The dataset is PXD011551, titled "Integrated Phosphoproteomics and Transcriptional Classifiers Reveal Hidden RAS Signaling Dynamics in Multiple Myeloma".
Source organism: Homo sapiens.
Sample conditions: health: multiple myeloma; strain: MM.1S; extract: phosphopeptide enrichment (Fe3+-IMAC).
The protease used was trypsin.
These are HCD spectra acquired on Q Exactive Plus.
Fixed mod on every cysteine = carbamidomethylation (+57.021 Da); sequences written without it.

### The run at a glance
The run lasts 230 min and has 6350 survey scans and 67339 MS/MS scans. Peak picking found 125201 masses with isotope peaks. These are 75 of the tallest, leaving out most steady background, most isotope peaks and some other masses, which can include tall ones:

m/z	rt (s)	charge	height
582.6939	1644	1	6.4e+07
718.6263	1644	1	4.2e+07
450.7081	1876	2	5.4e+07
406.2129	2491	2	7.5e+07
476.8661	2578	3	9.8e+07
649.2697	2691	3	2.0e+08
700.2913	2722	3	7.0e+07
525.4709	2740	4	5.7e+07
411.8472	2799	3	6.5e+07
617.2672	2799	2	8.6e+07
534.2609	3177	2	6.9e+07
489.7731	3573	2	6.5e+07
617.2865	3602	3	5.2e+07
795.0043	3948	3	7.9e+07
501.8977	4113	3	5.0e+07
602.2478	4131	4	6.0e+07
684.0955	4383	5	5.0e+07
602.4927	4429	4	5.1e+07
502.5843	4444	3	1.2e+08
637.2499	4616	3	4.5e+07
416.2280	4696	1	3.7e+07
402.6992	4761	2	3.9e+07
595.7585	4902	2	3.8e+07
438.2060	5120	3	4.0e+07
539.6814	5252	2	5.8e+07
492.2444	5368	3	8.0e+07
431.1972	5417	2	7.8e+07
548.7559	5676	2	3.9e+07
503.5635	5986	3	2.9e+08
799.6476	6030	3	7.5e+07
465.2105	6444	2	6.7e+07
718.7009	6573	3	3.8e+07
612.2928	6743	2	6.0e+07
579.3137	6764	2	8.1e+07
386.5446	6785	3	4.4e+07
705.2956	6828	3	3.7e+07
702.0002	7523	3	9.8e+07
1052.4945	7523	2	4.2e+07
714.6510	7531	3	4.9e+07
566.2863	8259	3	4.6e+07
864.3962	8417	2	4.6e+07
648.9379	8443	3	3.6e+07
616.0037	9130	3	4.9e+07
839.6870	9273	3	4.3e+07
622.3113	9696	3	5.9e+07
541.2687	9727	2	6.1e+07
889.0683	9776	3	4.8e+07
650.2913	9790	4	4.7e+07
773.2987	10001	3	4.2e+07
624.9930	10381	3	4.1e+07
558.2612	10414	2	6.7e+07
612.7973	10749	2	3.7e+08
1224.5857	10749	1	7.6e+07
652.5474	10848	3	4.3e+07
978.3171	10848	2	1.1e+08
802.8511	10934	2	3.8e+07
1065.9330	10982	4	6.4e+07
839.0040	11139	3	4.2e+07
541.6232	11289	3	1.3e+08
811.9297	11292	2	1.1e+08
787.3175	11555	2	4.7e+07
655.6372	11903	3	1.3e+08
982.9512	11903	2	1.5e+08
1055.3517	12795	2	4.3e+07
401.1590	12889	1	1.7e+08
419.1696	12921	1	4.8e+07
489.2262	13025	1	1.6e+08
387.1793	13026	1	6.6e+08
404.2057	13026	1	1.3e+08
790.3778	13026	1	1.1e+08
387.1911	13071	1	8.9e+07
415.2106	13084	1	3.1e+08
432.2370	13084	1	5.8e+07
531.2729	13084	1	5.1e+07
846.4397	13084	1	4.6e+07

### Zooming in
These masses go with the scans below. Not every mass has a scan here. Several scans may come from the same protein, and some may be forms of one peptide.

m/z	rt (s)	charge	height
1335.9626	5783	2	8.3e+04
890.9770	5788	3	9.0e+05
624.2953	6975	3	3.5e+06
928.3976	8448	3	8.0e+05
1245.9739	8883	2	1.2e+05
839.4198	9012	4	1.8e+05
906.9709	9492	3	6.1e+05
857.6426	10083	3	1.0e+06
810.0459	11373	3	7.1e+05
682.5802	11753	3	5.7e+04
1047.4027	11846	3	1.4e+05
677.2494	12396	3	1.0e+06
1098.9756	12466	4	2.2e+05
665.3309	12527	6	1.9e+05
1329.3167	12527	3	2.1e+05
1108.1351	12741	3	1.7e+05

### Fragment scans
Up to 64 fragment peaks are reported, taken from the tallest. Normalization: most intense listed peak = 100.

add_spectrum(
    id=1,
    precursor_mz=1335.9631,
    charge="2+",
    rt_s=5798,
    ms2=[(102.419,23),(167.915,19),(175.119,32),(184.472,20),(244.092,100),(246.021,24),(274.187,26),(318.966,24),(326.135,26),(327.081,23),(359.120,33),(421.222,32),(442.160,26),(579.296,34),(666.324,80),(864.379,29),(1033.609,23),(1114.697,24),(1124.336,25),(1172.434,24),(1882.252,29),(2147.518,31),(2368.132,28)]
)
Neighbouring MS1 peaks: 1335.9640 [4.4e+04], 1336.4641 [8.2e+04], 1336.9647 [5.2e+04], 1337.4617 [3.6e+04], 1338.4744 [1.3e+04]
Likeliest peptide: EVDQDDEENS[Phospho]EEDEM[Oxidation]DSGTM[Oxidation]VR
Estimated probability: 0.85
From: Serine/threonine-protein kinase 4 (STK4, Q13043)
Peak assignments: 175.119 y1, 274.187 y2, 421.222 y3, 579.296 y5, 666.324 y6, 326.135 b3-H2O, 359.120 DQD internal

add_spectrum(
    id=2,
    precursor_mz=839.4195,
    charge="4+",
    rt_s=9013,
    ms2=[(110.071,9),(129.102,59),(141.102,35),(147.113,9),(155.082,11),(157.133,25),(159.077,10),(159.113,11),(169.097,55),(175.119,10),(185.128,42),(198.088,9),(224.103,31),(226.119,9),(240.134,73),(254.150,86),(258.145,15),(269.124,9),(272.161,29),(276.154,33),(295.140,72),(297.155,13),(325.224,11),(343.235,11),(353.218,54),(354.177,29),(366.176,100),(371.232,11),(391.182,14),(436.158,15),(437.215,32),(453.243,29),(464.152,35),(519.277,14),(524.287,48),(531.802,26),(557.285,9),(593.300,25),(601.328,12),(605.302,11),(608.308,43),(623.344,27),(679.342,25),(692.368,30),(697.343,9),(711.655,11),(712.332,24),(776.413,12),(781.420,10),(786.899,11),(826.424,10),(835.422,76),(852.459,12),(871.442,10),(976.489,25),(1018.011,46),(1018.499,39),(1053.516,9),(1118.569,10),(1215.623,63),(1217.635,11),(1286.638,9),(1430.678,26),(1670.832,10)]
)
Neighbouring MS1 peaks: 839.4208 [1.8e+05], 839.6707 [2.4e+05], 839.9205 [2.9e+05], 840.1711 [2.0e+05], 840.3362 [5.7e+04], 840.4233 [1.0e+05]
Likeliest peptide: LASVPAGGAVAVSAAPGS[Phospho]AAPAAGSAPAAAEEKKDEK
Estimated probability: 0.70
Next best: LASVPAGGAVAVS[Phospho]AAPGSAAPAAGSAPAAAEEKKDEK [0.15]
From: Large ribosomal subunit protein P2 (RPLP2, P05387)
Peak assignments, assuming the first: 147.113 y1, 276.154 y2, 391.182 y3, 519.277 y4, 776.413 y6, 976.489 y8, 1118.569 y10, 1215.623 y11, 608.308 y11²⁺, 1286.638 y12, 786.899 y16²⁺, 835.422 y17²⁺, 557.285 y17³⁺, 711.655 y22³⁺, 185.128 b2, 272.161 b3, 371.232 b4, 129.102 y1-H2O, 258.145 y2-H2O, 826.424 y17-H2O²⁺, 1018.011 y22-H3PO4²⁺, 1053.516 y23-H3PO4²⁺, 254.150 b3-H2O, 353.218 b4-H2O, 157.133 a2, 343.235 a4, 226.119 PAG internal, 240.134 AAP internal, 297.155 AAPG internal, 354.177 PAGGA internal, 453.243 PAGGAV internal, 464.152 PGS[Phospho]AA internal

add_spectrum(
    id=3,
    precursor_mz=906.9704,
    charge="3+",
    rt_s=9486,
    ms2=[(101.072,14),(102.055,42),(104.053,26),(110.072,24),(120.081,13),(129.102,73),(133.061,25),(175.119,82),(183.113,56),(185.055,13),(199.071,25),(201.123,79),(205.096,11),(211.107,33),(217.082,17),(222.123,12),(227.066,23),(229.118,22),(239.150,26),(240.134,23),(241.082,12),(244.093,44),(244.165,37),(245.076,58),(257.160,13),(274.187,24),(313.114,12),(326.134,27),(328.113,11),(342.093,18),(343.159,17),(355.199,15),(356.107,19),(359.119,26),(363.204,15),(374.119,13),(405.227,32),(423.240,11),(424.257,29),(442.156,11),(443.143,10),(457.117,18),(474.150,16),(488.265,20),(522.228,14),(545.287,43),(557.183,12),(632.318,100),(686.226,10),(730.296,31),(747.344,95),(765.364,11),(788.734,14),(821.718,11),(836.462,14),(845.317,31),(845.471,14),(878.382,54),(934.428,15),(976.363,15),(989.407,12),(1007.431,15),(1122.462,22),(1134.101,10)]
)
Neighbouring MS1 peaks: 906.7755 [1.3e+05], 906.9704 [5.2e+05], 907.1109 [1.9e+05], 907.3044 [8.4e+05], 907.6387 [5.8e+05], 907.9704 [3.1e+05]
Likeliest peptide: EVDQDDEENS[Phospho]EEDEMDSGT[Phospho]MVR
Estimated probability: 0.98
From: Serine/threonine-protein kinase 4 (STK4, Q13043)
Peak assignments: 175.119 y1, 274.187 y2, 405.227 y3, 730.296 y6, 845.317 y7, 976.363 y8, 229.118 b2, 257.160 y2-NH3, 488.265 y4-H3PO4, 545.287 y5-H3PO4, 632.318 y6-H3PO4, 747.344 y7-H3PO4, 878.382 y8-H3PO4, 1007.431 y9-H3PO4, 1122.462 y10-H3PO4, 211.107 b2-H2O, 326.134 b3-H2O, 102.055 a1, 201.123 a2, 217.082 DE-CO internal, 227.066 DE-H2O internal, 244.093 DQ internal, 245.076 DE internal, 343.159 VDQ internal, 356.107 DEE-H2O internal, 359.119 DQD internal, 374.119 DEE internal, 457.117 SGT[Phospho]M internal, 474.150 DQDD internal, 101.072 imm(Q), 104.053 imm(M)

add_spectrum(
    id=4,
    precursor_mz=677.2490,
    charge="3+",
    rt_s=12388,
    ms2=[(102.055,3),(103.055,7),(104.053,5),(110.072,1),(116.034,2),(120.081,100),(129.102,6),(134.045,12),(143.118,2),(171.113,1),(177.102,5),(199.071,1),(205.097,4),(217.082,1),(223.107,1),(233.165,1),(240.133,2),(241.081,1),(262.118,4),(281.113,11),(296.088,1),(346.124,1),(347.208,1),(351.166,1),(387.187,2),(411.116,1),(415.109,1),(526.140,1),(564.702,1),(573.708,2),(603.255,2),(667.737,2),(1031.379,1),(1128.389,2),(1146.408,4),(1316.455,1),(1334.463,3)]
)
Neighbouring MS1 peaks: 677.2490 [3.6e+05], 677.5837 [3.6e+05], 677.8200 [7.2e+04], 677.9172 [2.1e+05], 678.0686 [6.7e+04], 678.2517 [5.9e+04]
Likeliest peptide: KEESEES[Phospho]DDDMGFGLFD
Estimated probability: 0.75
Next best: KEES[Phospho]EESDDDMGFGLFD [0.15]
From: Large ribosomal subunit protein P2 (RPLP2, P05387) (or a close relative)
Peak assignments, assuming the first: 134.045 y1, 281.113 y2, 387.187 b3, 603.255 b5, 116.034 y1-H2O, 240.133 b2-H2O, 1031.379 b9-H3PO4, 1146.408 b10-H3PO4, 573.708 b10-H3PO4²⁺, 1334.463 b12-H3PO4, 667.737 b12-H3PO4²⁺, 143.118 GL-CO internal, 171.113 GL internal, 177.102 GF-CO internal, 199.071 ES-H2O internal, 205.097 GF internal, 217.082 ES internal, 262.118 GFG internal, 346.124 EES internal, 102.055 imm(E), 104.053 imm(M), 120.081 imm(F)

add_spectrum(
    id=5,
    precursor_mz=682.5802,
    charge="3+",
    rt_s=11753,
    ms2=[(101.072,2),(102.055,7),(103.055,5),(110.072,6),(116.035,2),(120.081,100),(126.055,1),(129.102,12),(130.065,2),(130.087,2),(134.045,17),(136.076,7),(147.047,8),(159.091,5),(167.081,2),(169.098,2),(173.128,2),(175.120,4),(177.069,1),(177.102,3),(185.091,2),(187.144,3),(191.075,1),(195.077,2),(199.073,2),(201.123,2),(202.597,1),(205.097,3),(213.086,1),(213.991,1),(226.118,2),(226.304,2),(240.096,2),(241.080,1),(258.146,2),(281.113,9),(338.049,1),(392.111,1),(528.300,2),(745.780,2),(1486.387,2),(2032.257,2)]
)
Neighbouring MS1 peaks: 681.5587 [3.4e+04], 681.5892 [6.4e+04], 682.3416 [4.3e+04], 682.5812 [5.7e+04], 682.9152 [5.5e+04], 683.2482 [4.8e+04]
Likeliest peptide: KEESEES[Phospho]DDDM[Oxidation]GFGLFD
Estimated probability: 0.35
Next best: KEES[Phospho]EESDDDM[Oxidation]GFGLFD [0.25]
From: Large ribosomal subunit protein P2 (RPLP2, P05387) (or a close relative), if the peptide is right
Peak assignments, assuming the first: 134.045 y1, 281.113 y2, 258.146 b2, 116.035 y1-H2O, 185.091 b3-H2O²⁺, 177.102 GF-CO internal, 205.097 GF internal, 102.055 imm(E), 120.081 imm(F)

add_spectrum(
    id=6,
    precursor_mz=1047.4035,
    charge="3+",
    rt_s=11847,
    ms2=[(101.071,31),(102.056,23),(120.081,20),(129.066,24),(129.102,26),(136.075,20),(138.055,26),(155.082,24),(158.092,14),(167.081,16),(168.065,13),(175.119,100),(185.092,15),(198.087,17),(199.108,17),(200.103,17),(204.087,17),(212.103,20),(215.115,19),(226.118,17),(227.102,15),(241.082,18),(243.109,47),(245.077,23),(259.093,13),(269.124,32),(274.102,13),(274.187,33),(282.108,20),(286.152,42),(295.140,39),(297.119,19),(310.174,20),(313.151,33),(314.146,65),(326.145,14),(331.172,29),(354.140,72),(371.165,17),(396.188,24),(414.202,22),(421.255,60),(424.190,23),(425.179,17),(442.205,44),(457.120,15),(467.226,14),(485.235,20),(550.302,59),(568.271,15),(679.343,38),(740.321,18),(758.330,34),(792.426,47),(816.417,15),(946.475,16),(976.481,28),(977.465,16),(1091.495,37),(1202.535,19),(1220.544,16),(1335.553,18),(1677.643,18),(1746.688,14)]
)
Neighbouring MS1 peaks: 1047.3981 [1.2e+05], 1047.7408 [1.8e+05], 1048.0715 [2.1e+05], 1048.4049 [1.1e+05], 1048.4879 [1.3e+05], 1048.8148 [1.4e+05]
Likeliest peptide: AGGGAQPSQT[Phospho]ATGDPSDEDEDS[Phospho]DLEEFVR
Estimated probability: 0.30
Next best: AGGGAQPSQTATGDPS[Phospho]DEDEDS[Phospho]DLEEFVR [0.30]; AGGGAQPS[Phospho]QTATGDPSDEDEDS[Phospho]DLEEFVR [0.20]; AGGGAQPSQTAT[Phospho]GDPSDEDEDS[Phospho]DLEEFVR [0.20]
From: UV-stimulated scaffold protein A (UVSSA, Q2YD98)
Peak assignments, assuming the first: 175.119 y1, 274.187 y2, 421.255 y3, 550.302 y4, 679.343 y5, 792.426 y6, 129.066 b2, 243.109 b4, 314.146 b5, 442.205 b6, 331.172 y5-H2O²⁺, 976.481 y8-H3PO4, 1091.495 y9-H3PO4, 1220.544 y10-H3PO4, 424.190 b6-H2O, 425.179 b6-NH3, 101.071 a2, 158.092 a3, 215.115 a4, 286.152 a5, 167.081 PS-H2O internal, 185.092 PS internal, 200.103 AQ internal, 226.118 QP internal, 241.082 EE-H2O internal, 245.077 DE internal, 259.093 EE internal, 274.102 TGD internal, 295.140 QPS-H2O internal, 313.151 QPS internal, 102.056 imm(E), 120.081 imm(F)

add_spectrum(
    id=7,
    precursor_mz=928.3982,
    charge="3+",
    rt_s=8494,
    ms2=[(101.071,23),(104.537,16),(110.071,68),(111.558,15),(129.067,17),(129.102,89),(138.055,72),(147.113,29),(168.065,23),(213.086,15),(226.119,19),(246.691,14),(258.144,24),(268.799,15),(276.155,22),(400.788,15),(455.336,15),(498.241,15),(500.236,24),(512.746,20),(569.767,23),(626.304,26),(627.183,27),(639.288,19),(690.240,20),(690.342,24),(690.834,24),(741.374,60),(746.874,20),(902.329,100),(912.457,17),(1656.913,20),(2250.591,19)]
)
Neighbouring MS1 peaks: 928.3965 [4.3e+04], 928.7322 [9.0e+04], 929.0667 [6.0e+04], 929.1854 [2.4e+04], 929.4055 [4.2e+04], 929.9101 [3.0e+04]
Likeliest peptide: AGIPQHHPPMAQNLQYPDDS[Phospho]DDEK
Estimated probability: 0.90
From: Nectin-1 (NECTIN1, Q15223)
Peak assignments: 147.113 y1, 276.155 y2, 129.067 b2, 741.374 b7, 690.342 b13²⁺, 746.874 b14²⁺, 129.102 y1-H2O, 258.144 y2-H2O, 902.329 y8-H3PO4, 101.071 a2, 213.086 PD internal, 226.119 PQ internal, 500.236 PQHH internal, 639.288 PPMAQN internal, 110.071 imm(H)

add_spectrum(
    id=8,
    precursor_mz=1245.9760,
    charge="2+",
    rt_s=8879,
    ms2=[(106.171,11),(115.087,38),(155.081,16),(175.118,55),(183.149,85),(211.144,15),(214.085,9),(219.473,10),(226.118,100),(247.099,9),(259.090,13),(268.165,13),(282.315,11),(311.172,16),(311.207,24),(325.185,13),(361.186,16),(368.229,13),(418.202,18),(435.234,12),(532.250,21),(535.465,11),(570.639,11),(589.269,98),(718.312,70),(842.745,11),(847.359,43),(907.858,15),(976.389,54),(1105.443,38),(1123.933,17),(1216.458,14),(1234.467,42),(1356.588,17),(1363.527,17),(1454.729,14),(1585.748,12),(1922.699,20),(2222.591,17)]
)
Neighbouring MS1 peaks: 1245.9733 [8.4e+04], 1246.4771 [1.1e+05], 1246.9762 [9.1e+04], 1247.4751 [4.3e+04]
Likeliest peptide: AGPLGGSS[Phospho]YEEEEEEEEGGGGGER
Estimated probability: 0.60
Next best: AGPLGGS[Phospho]SYEEEEEEEEGGGGGER [0.35]
From: Nectin-1 (NECTIN1, Q15223)
Peak assignments, assuming the first: 175.118 y1, 361.186 y3, 418.202 y4, 532.250 y6, 589.269 y7, 718.312 y8, 847.359 y9, 976.389 y10, 1105.443 y11, 1234.467 y12, 1363.527 y13, 226.118 b3, 1216.458 y12-H2O, 435.234 b6-H2O, 155.081 GP internal, 183.149 PL-CO internal, 211.144 PL internal, 259.090 EE internal, 268.165 GPL internal, 325.185 GPLG internal

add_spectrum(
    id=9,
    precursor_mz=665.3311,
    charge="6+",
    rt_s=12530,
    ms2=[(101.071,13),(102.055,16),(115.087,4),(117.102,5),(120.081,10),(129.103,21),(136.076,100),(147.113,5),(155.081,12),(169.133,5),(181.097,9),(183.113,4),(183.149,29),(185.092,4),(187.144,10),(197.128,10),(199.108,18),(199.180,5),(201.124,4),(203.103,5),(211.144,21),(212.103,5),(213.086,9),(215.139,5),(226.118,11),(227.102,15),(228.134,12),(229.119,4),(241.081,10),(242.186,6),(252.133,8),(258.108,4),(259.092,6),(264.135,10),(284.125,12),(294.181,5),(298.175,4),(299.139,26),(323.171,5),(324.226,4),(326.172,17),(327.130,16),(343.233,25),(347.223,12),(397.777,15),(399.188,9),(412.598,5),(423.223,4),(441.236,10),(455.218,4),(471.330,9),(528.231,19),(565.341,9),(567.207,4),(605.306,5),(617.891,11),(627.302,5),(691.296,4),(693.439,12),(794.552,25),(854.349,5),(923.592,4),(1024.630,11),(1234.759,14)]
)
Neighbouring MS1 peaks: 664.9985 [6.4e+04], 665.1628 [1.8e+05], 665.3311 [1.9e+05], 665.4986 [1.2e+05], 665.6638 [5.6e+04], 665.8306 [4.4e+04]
Likeliest peptide: YYPTAEEVY[Phospho]GPEVETIVQEEDTQPLTEPIIKPVK picked at isotope +2
Estimated probability: 0.50
Next best: YYPTAEEVYGPEVET[Phospho]IVQEEDTQPLTEPIIKPVK picked at isotope +2 [0.15]; YYPTAEEVYGPEVETIVQEEDT[Phospho]QPLTEPIIKPVK picked at isotope +2 [0.15]; YYPT[Phospho]AEEVYGPEVETIVQEEDTQPLTEPIIKPVK picked at isotope +2 [0.05]
From: 116 kDa U5 small nuclear ribonucleoprotein component (EFTUD2, Q15029)
Peak assignments, assuming the first: 147.113 y1, 343.233 y3, 471.330 y4, 794.552 y7, 397.777 y7²⁺, 923.592 y8, 1024.630 y9, 1234.759 y11, 617.891 y11²⁺, 327.130 b2, 854.349 b7, 129.103 y1-H2O, 299.139 a2, 284.125 GPE internal, 324.226 PII internal, 326.172 PEV internal, 399.188 PTAE internal, 441.236 PLTE internal, 528.231 PTAEE internal, 101.071 imm(Q), 102.055 imm(E), 136.076 imm(Y)

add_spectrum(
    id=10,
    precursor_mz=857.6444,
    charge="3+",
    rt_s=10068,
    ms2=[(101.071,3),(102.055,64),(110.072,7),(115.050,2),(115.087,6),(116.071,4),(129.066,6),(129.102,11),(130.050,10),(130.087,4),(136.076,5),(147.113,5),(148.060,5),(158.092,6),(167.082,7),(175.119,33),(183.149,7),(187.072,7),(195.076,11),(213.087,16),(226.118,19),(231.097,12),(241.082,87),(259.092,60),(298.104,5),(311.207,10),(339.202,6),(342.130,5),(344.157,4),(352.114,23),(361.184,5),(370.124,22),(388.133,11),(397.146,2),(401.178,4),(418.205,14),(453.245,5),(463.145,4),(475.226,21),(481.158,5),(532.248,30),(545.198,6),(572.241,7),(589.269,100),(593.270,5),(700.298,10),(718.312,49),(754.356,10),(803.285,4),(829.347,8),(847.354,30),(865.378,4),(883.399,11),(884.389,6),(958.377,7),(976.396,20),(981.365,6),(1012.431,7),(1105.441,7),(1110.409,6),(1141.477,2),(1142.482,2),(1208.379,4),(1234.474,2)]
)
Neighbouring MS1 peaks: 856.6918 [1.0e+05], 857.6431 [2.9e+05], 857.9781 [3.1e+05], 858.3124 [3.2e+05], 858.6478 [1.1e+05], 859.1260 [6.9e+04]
Likeliest peptide: AGPLGGS[Phospho]S[Phospho]YEEEEEEEEGGGGGER
Estimated probability: 0.60
Next best: AGPLGGSS[Phospho]Y[Phospho]EEEEEEEEGGGGGER [0.20]; AGPLGGS[Phospho]SY[Phospho]EEEEEEEEGGGGGER [0.20]
From: Nectin-1 (NECTIN1, Q15223)
Peak assignments, assuming the first: 175.119 y1, 361.184 y3, 418.205 y4, 475.226 y5, 532.248 y6, 589.269 y7, 718.312 y8, 847.354 y9, 976.396 y10, 1105.441 y11, 1234.474 y12, 129.066 b2, 226.118 b3, 339.202 b4, 453.245 b6, 158.092 y1-NH3, 344.157 y3-NH3, 401.178 y4-NH3, 572.241 y7-NH3, 700.298 y8-H2O, 829.347 y9-H2O, 958.377 y10-H2O, 981.365 b10-H3PO4, 1110.409 b11-H3PO4, 101.071 a2, 311.207 a4, 115.050 GG internal, 187.072 EG internal, 231.097 EE-CO internal, 241.082 EE-H2O internal, 259.092 EE internal, 370.124 EEE-H2O internal, 388.133 EEE internal, 102.055 imm(E), 136.076 imm(Y)

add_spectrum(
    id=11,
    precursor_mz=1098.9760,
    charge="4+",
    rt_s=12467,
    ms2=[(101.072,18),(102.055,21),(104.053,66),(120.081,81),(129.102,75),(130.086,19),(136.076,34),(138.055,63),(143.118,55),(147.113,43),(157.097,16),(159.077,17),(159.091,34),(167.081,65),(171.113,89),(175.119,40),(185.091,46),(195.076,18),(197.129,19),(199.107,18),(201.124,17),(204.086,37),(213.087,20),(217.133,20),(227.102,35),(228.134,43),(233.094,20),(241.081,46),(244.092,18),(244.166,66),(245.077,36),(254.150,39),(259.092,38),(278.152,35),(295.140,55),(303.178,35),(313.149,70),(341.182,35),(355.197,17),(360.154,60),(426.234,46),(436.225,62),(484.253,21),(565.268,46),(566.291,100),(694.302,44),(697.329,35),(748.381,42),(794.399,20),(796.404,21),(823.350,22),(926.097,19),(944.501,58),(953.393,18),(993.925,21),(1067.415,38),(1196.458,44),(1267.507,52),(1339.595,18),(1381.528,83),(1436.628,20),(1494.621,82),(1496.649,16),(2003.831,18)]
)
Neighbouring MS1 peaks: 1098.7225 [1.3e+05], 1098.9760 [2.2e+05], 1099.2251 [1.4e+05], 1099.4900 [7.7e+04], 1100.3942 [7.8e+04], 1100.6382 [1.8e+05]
Likeliest peptide: VASTMTDGANT[Phospho]MIEHDDTLPSQLGTMVINAEDEEEEGTMK picked at isotope +2
Estimated probability: 0.25
Next best: VAS[Phospho]TMTDGANTMIEHDDTLPSQLGTMVINAEDEEEEGTMK picked at isotope +2 [0.20]; VAST[Phospho]MTDGANTMIEHDDTLPSQLGTMVINAEDEEEEGTMK picked at isotope +2 [0.15]; VASTMT[Phospho]DGANTMIEHDDTLPSQLGTMVINAEDEEEEGTMK picked at isotope +2 [0.10]
From: Serine/threonine-protein kinase 4 (STK4, Q13043), if the peptide is right
Peak assignments, assuming the first: 147.113 y1, 278.152 y2, 436.225 y4, 565.268 y5, 694.302 y6, 823.350 y7, 1067.415 y9, 1196.458 y10, 1267.507 y11, 1381.528 y12, 1494.621 y13, 171.113 b2, 129.102 y1-H2O, 130.086 y1-NH3, 1436.628 y26-NH3²⁺, 341.182 b4-H2O, 1496.649 b28-H2O²⁺, 143.118 a2, 244.092 DGA internal, 295.140 PSQ-H2O internal, 313.149 PSQ internal, 426.234 LPSQ internal, 101.072 imm(Q), 102.055 imm(E), 104.053 imm(M)

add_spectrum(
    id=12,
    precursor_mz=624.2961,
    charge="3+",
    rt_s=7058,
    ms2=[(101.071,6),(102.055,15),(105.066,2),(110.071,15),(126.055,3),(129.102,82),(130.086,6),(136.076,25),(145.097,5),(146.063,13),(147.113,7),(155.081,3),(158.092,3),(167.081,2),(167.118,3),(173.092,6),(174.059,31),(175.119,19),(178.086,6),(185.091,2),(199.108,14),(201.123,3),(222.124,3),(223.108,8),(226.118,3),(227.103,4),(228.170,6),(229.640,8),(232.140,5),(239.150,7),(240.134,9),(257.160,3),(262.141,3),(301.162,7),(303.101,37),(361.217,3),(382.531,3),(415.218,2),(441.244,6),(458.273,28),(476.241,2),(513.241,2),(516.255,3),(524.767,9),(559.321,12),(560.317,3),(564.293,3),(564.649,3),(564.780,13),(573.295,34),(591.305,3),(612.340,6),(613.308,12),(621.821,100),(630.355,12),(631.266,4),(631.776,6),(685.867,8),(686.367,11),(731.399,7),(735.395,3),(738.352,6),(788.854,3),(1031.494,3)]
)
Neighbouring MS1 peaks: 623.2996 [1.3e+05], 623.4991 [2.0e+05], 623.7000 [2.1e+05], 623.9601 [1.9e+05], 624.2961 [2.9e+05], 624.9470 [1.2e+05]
Likeliest peptide: none found

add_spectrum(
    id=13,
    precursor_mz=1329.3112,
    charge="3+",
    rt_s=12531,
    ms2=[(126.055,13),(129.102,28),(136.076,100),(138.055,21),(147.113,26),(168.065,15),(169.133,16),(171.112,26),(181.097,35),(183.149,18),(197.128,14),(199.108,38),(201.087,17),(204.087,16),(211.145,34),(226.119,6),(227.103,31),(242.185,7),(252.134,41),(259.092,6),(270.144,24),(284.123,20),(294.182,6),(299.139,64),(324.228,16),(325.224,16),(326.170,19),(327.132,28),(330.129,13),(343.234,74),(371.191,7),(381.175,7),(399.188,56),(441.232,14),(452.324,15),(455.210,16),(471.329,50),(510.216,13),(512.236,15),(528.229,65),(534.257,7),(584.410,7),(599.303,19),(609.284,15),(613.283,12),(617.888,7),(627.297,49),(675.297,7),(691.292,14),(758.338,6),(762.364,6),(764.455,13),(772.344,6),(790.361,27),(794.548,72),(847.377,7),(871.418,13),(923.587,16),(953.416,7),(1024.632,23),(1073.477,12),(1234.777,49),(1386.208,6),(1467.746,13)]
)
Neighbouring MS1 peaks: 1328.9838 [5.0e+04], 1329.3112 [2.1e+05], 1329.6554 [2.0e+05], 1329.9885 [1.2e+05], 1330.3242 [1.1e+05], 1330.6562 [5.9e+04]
Likeliest peptide: YYPTAEEVYGPEVETIVQEEDT[Phospho]QPLTEPIIKPVK picked at isotope +1
Estimated probability: 0.45
Next best: YYPTAEEVYGPEVET[Phospho]IVQEEDTQPLTEPIIKPVK picked at isotope +1 [0.30]; YYPTAEEVY[Phospho]GPEVETIVQEEDTQPLTEPIIKPVK picked at isotope +1 [0.05]
From: 116 kDa U5 small nuclear ribonucleoprotein component (EFTUD2, Q15029)
Peak assignments, assuming the first: 147.113 y1, 343.234 y3, 471.329 y4, 584.410 y5, 794.548 y7, 923.587 y8, 1024.632 y9, 1234.777 y11, 617.888 y11²⁺, 327.132 b2, 953.416 b8, 129.102 y1-H2O, 325.224 y3-H2O, 1467.746 y26-H3PO4²⁺, 299.139 a2, 252.134 PTA-H2O internal, 270.144 PTA internal, 284.123 GPE internal, 324.228 PII internal, 326.170 PEV internal, 330.129 AEE internal, 399.188 PTAE internal, 441.232 PLTE internal, 452.324 PIIK internal, 455.210 PEVE internal, 528.229 PTAEE internal, 627.297 PTAEEV internal, 136.076 imm(Y)

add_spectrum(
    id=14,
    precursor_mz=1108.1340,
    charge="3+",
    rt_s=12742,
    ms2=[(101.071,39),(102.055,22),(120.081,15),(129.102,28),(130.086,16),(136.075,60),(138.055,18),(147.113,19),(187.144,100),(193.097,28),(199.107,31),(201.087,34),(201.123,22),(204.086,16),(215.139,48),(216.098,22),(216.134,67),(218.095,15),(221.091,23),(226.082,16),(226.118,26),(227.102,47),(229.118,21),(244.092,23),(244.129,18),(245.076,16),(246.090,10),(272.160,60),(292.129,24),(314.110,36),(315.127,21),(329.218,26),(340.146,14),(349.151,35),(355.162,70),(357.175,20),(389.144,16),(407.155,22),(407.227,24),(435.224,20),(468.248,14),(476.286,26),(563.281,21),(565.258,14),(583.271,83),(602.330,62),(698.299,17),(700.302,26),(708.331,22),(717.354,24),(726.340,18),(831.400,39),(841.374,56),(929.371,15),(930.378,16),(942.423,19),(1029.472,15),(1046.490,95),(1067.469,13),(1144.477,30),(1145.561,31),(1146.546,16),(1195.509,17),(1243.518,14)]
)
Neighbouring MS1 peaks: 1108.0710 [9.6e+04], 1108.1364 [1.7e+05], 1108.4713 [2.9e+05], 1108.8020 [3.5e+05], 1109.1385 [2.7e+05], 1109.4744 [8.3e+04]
Likeliest peptide: TLGYQYDPEQLDLAENMVSQNDGS[Phospho]FIS[Phospho]K
Estimated probability: 0.90
Next best: TLGYQYDPEQLDLAENMVS[Phospho]QNDGSFIS[Phospho]K [0.05]
From: Nectin-1 (NECTIN1, Q15223)
Peak assignments, assuming the first: 147.113 y1, 314.110 y2, 215.139 b2, 272.160 b3, 435.224 b4, 563.281 b5, 726.340 b6, 841.374 b7, 1067.469 b9, 129.102 y1-H2O, 130.086 y1-NH3, 216.134 y2-H3PO4, 329.218 y3-H3PO4, 476.286 y4-H3PO4, 700.302 y6-H3PO4, 929.371 y8-H3PO4, 708.331 b6-H2O, 187.144 a2, 407.227 a4, 315.127 AEN internal, 349.151 GYQ internal, 355.162 PEQ internal, 357.175 QLD internal, 407.155 QYD internal, 468.248 PEQL internal, 583.271 PEQLD internal, 101.071 imm(Q), 102.055 imm(E), 120.081 imm(F), 136.075 imm(Y), 930.378 y8-H3PO4 M+1

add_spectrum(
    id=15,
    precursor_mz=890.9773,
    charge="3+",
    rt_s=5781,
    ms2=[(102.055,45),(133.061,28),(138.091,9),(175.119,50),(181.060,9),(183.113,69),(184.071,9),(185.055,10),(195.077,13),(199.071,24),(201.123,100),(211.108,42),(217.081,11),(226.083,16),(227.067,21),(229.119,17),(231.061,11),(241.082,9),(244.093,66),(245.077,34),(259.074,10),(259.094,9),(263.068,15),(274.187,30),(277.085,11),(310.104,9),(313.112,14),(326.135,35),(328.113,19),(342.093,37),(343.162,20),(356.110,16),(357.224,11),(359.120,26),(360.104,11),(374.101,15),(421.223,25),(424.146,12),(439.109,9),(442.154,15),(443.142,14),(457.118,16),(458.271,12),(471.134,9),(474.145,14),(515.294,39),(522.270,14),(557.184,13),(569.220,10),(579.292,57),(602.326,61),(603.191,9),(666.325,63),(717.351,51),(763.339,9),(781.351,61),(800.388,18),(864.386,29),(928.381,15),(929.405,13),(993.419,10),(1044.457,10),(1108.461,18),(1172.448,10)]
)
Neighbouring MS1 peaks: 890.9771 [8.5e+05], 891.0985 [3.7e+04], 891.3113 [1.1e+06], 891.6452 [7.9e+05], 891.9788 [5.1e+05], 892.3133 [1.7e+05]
Same neutral mass as scan 1, in a different charge state and at about the same time. Recurring here: scan 1's y1, y2, y3, y5 and y6.
Likeliest peptide: EVDQDDEENS[Phospho]EEDEM[Oxidation]DSGTM[Oxidation]VR
Estimated probability: 0.90
From: Serine/threonine-protein kinase 4 (STK4, Q13043)
Peak assignments: 175.119 y1, 274.187 y2, 421.223 y3, 522.270 y4, 579.292 y5, 666.325 y6, 781.351 y7, 928.381 y8, 1172.448 y10, 229.119 b2, 357.224 y3-CH4SO, 458.271 y4-CH4SO, 515.294 y5-CH4SO, 602.326 y6-CH4SO, 717.351 y7-CH4SO, 763.339 y7-H2O, 864.386 y8-CH4SO, 1108.461 y10-CH4SO, 211.108 b2-H2O, 326.135 b3-H2O, 569.220 b5-H2O, 102.055 a1, 201.123 a2, 342.093 DDE-H2O internal, 343.162 VDQ internal, 359.120 DQD internal, 360.104 DDE internal, 474.145 DQDD internal

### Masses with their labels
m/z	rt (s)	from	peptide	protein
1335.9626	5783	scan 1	EVDQDDEENS[Phospho]EEDEM[Oxidation]DSGTM[Oxidation]VR	STK4
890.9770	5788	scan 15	EVDQDDEENS[Phospho]EEDEM[Oxidation]DSGTM[Oxidation]VR	STK4
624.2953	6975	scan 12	unknown	-
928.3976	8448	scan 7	AGIPQHHPPMAQNLQYPDDS[Phospho]DDEK	NECTIN1
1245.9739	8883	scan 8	AGPLGGSS[Phospho]YEEEEEEEEGGGGGER (site uncertain)	NECTIN1
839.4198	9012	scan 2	LASVPAGGAVAVSAAPGS[Phospho]AAPAAGSAPAAAEEKKDEK (site uncertain)	RPLP2
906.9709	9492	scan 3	EVDQDDEENS[Phospho]EEDEMDSGT[Phospho]MVR	STK4
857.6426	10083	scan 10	AGPLGGS[Phospho]S[Phospho]YEEEEEEEEGGGGGER (site uncertain)	NECTIN1
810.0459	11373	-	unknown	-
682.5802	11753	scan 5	KEESEES[Phospho]DDDM[Oxidation]GFGLFD (only a guess)	RPLP2 (or a close relative), if the peptide is right
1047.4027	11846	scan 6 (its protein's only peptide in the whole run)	AGGGAQPSQT[Phospho]ATGDPSDEDEDS[Phospho]DLEEFVR (site uncertain)	UVSSA (rests on one peptide)
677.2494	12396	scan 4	KEESEES[Phospho]DDDMGFGLFD (site uncertain)	RPLP2 (or a close relative)
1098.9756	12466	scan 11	VASTMTDGANT[Phospho]MIEHDDTLPSQLGTMVINAEDEEEEGTMK picked at isotope +2 (only a guess)	STK4, if the peptide is right
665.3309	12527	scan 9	YYPTAEEVY[Phospho]GPEVETIVQEEDTQPLTEPIIKPVK picked at isotope +2 (site uncertain)	EFTUD2
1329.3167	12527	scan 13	YYPTAEEVYGPEVETIVQEEDT[Phospho]QPLTEPIIKPVK picked at isotope +1 (site uncertain)	EFTUD2
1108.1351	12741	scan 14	TLGYQYDPEQLDLAENMVSQNDGS[Phospho]FIS[Phospho]K (site uncertain)	NECTIN1

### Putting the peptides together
- Scans 2 and 4: 2 peptides of Large ribosomal subunit protein P2 (RPLP2, P05387). These scans cover residues 62-115 of its 115 residues. 1 of the peptides could also come from a close relative. Scan 5 may belong here too.
- Scans 7, 8, 10 and 14: 3 peptides of Nectin-1 (NECTIN1, Q15223). These scans cover residues 403-426, 428-451 and 485-512 of its 517 residues.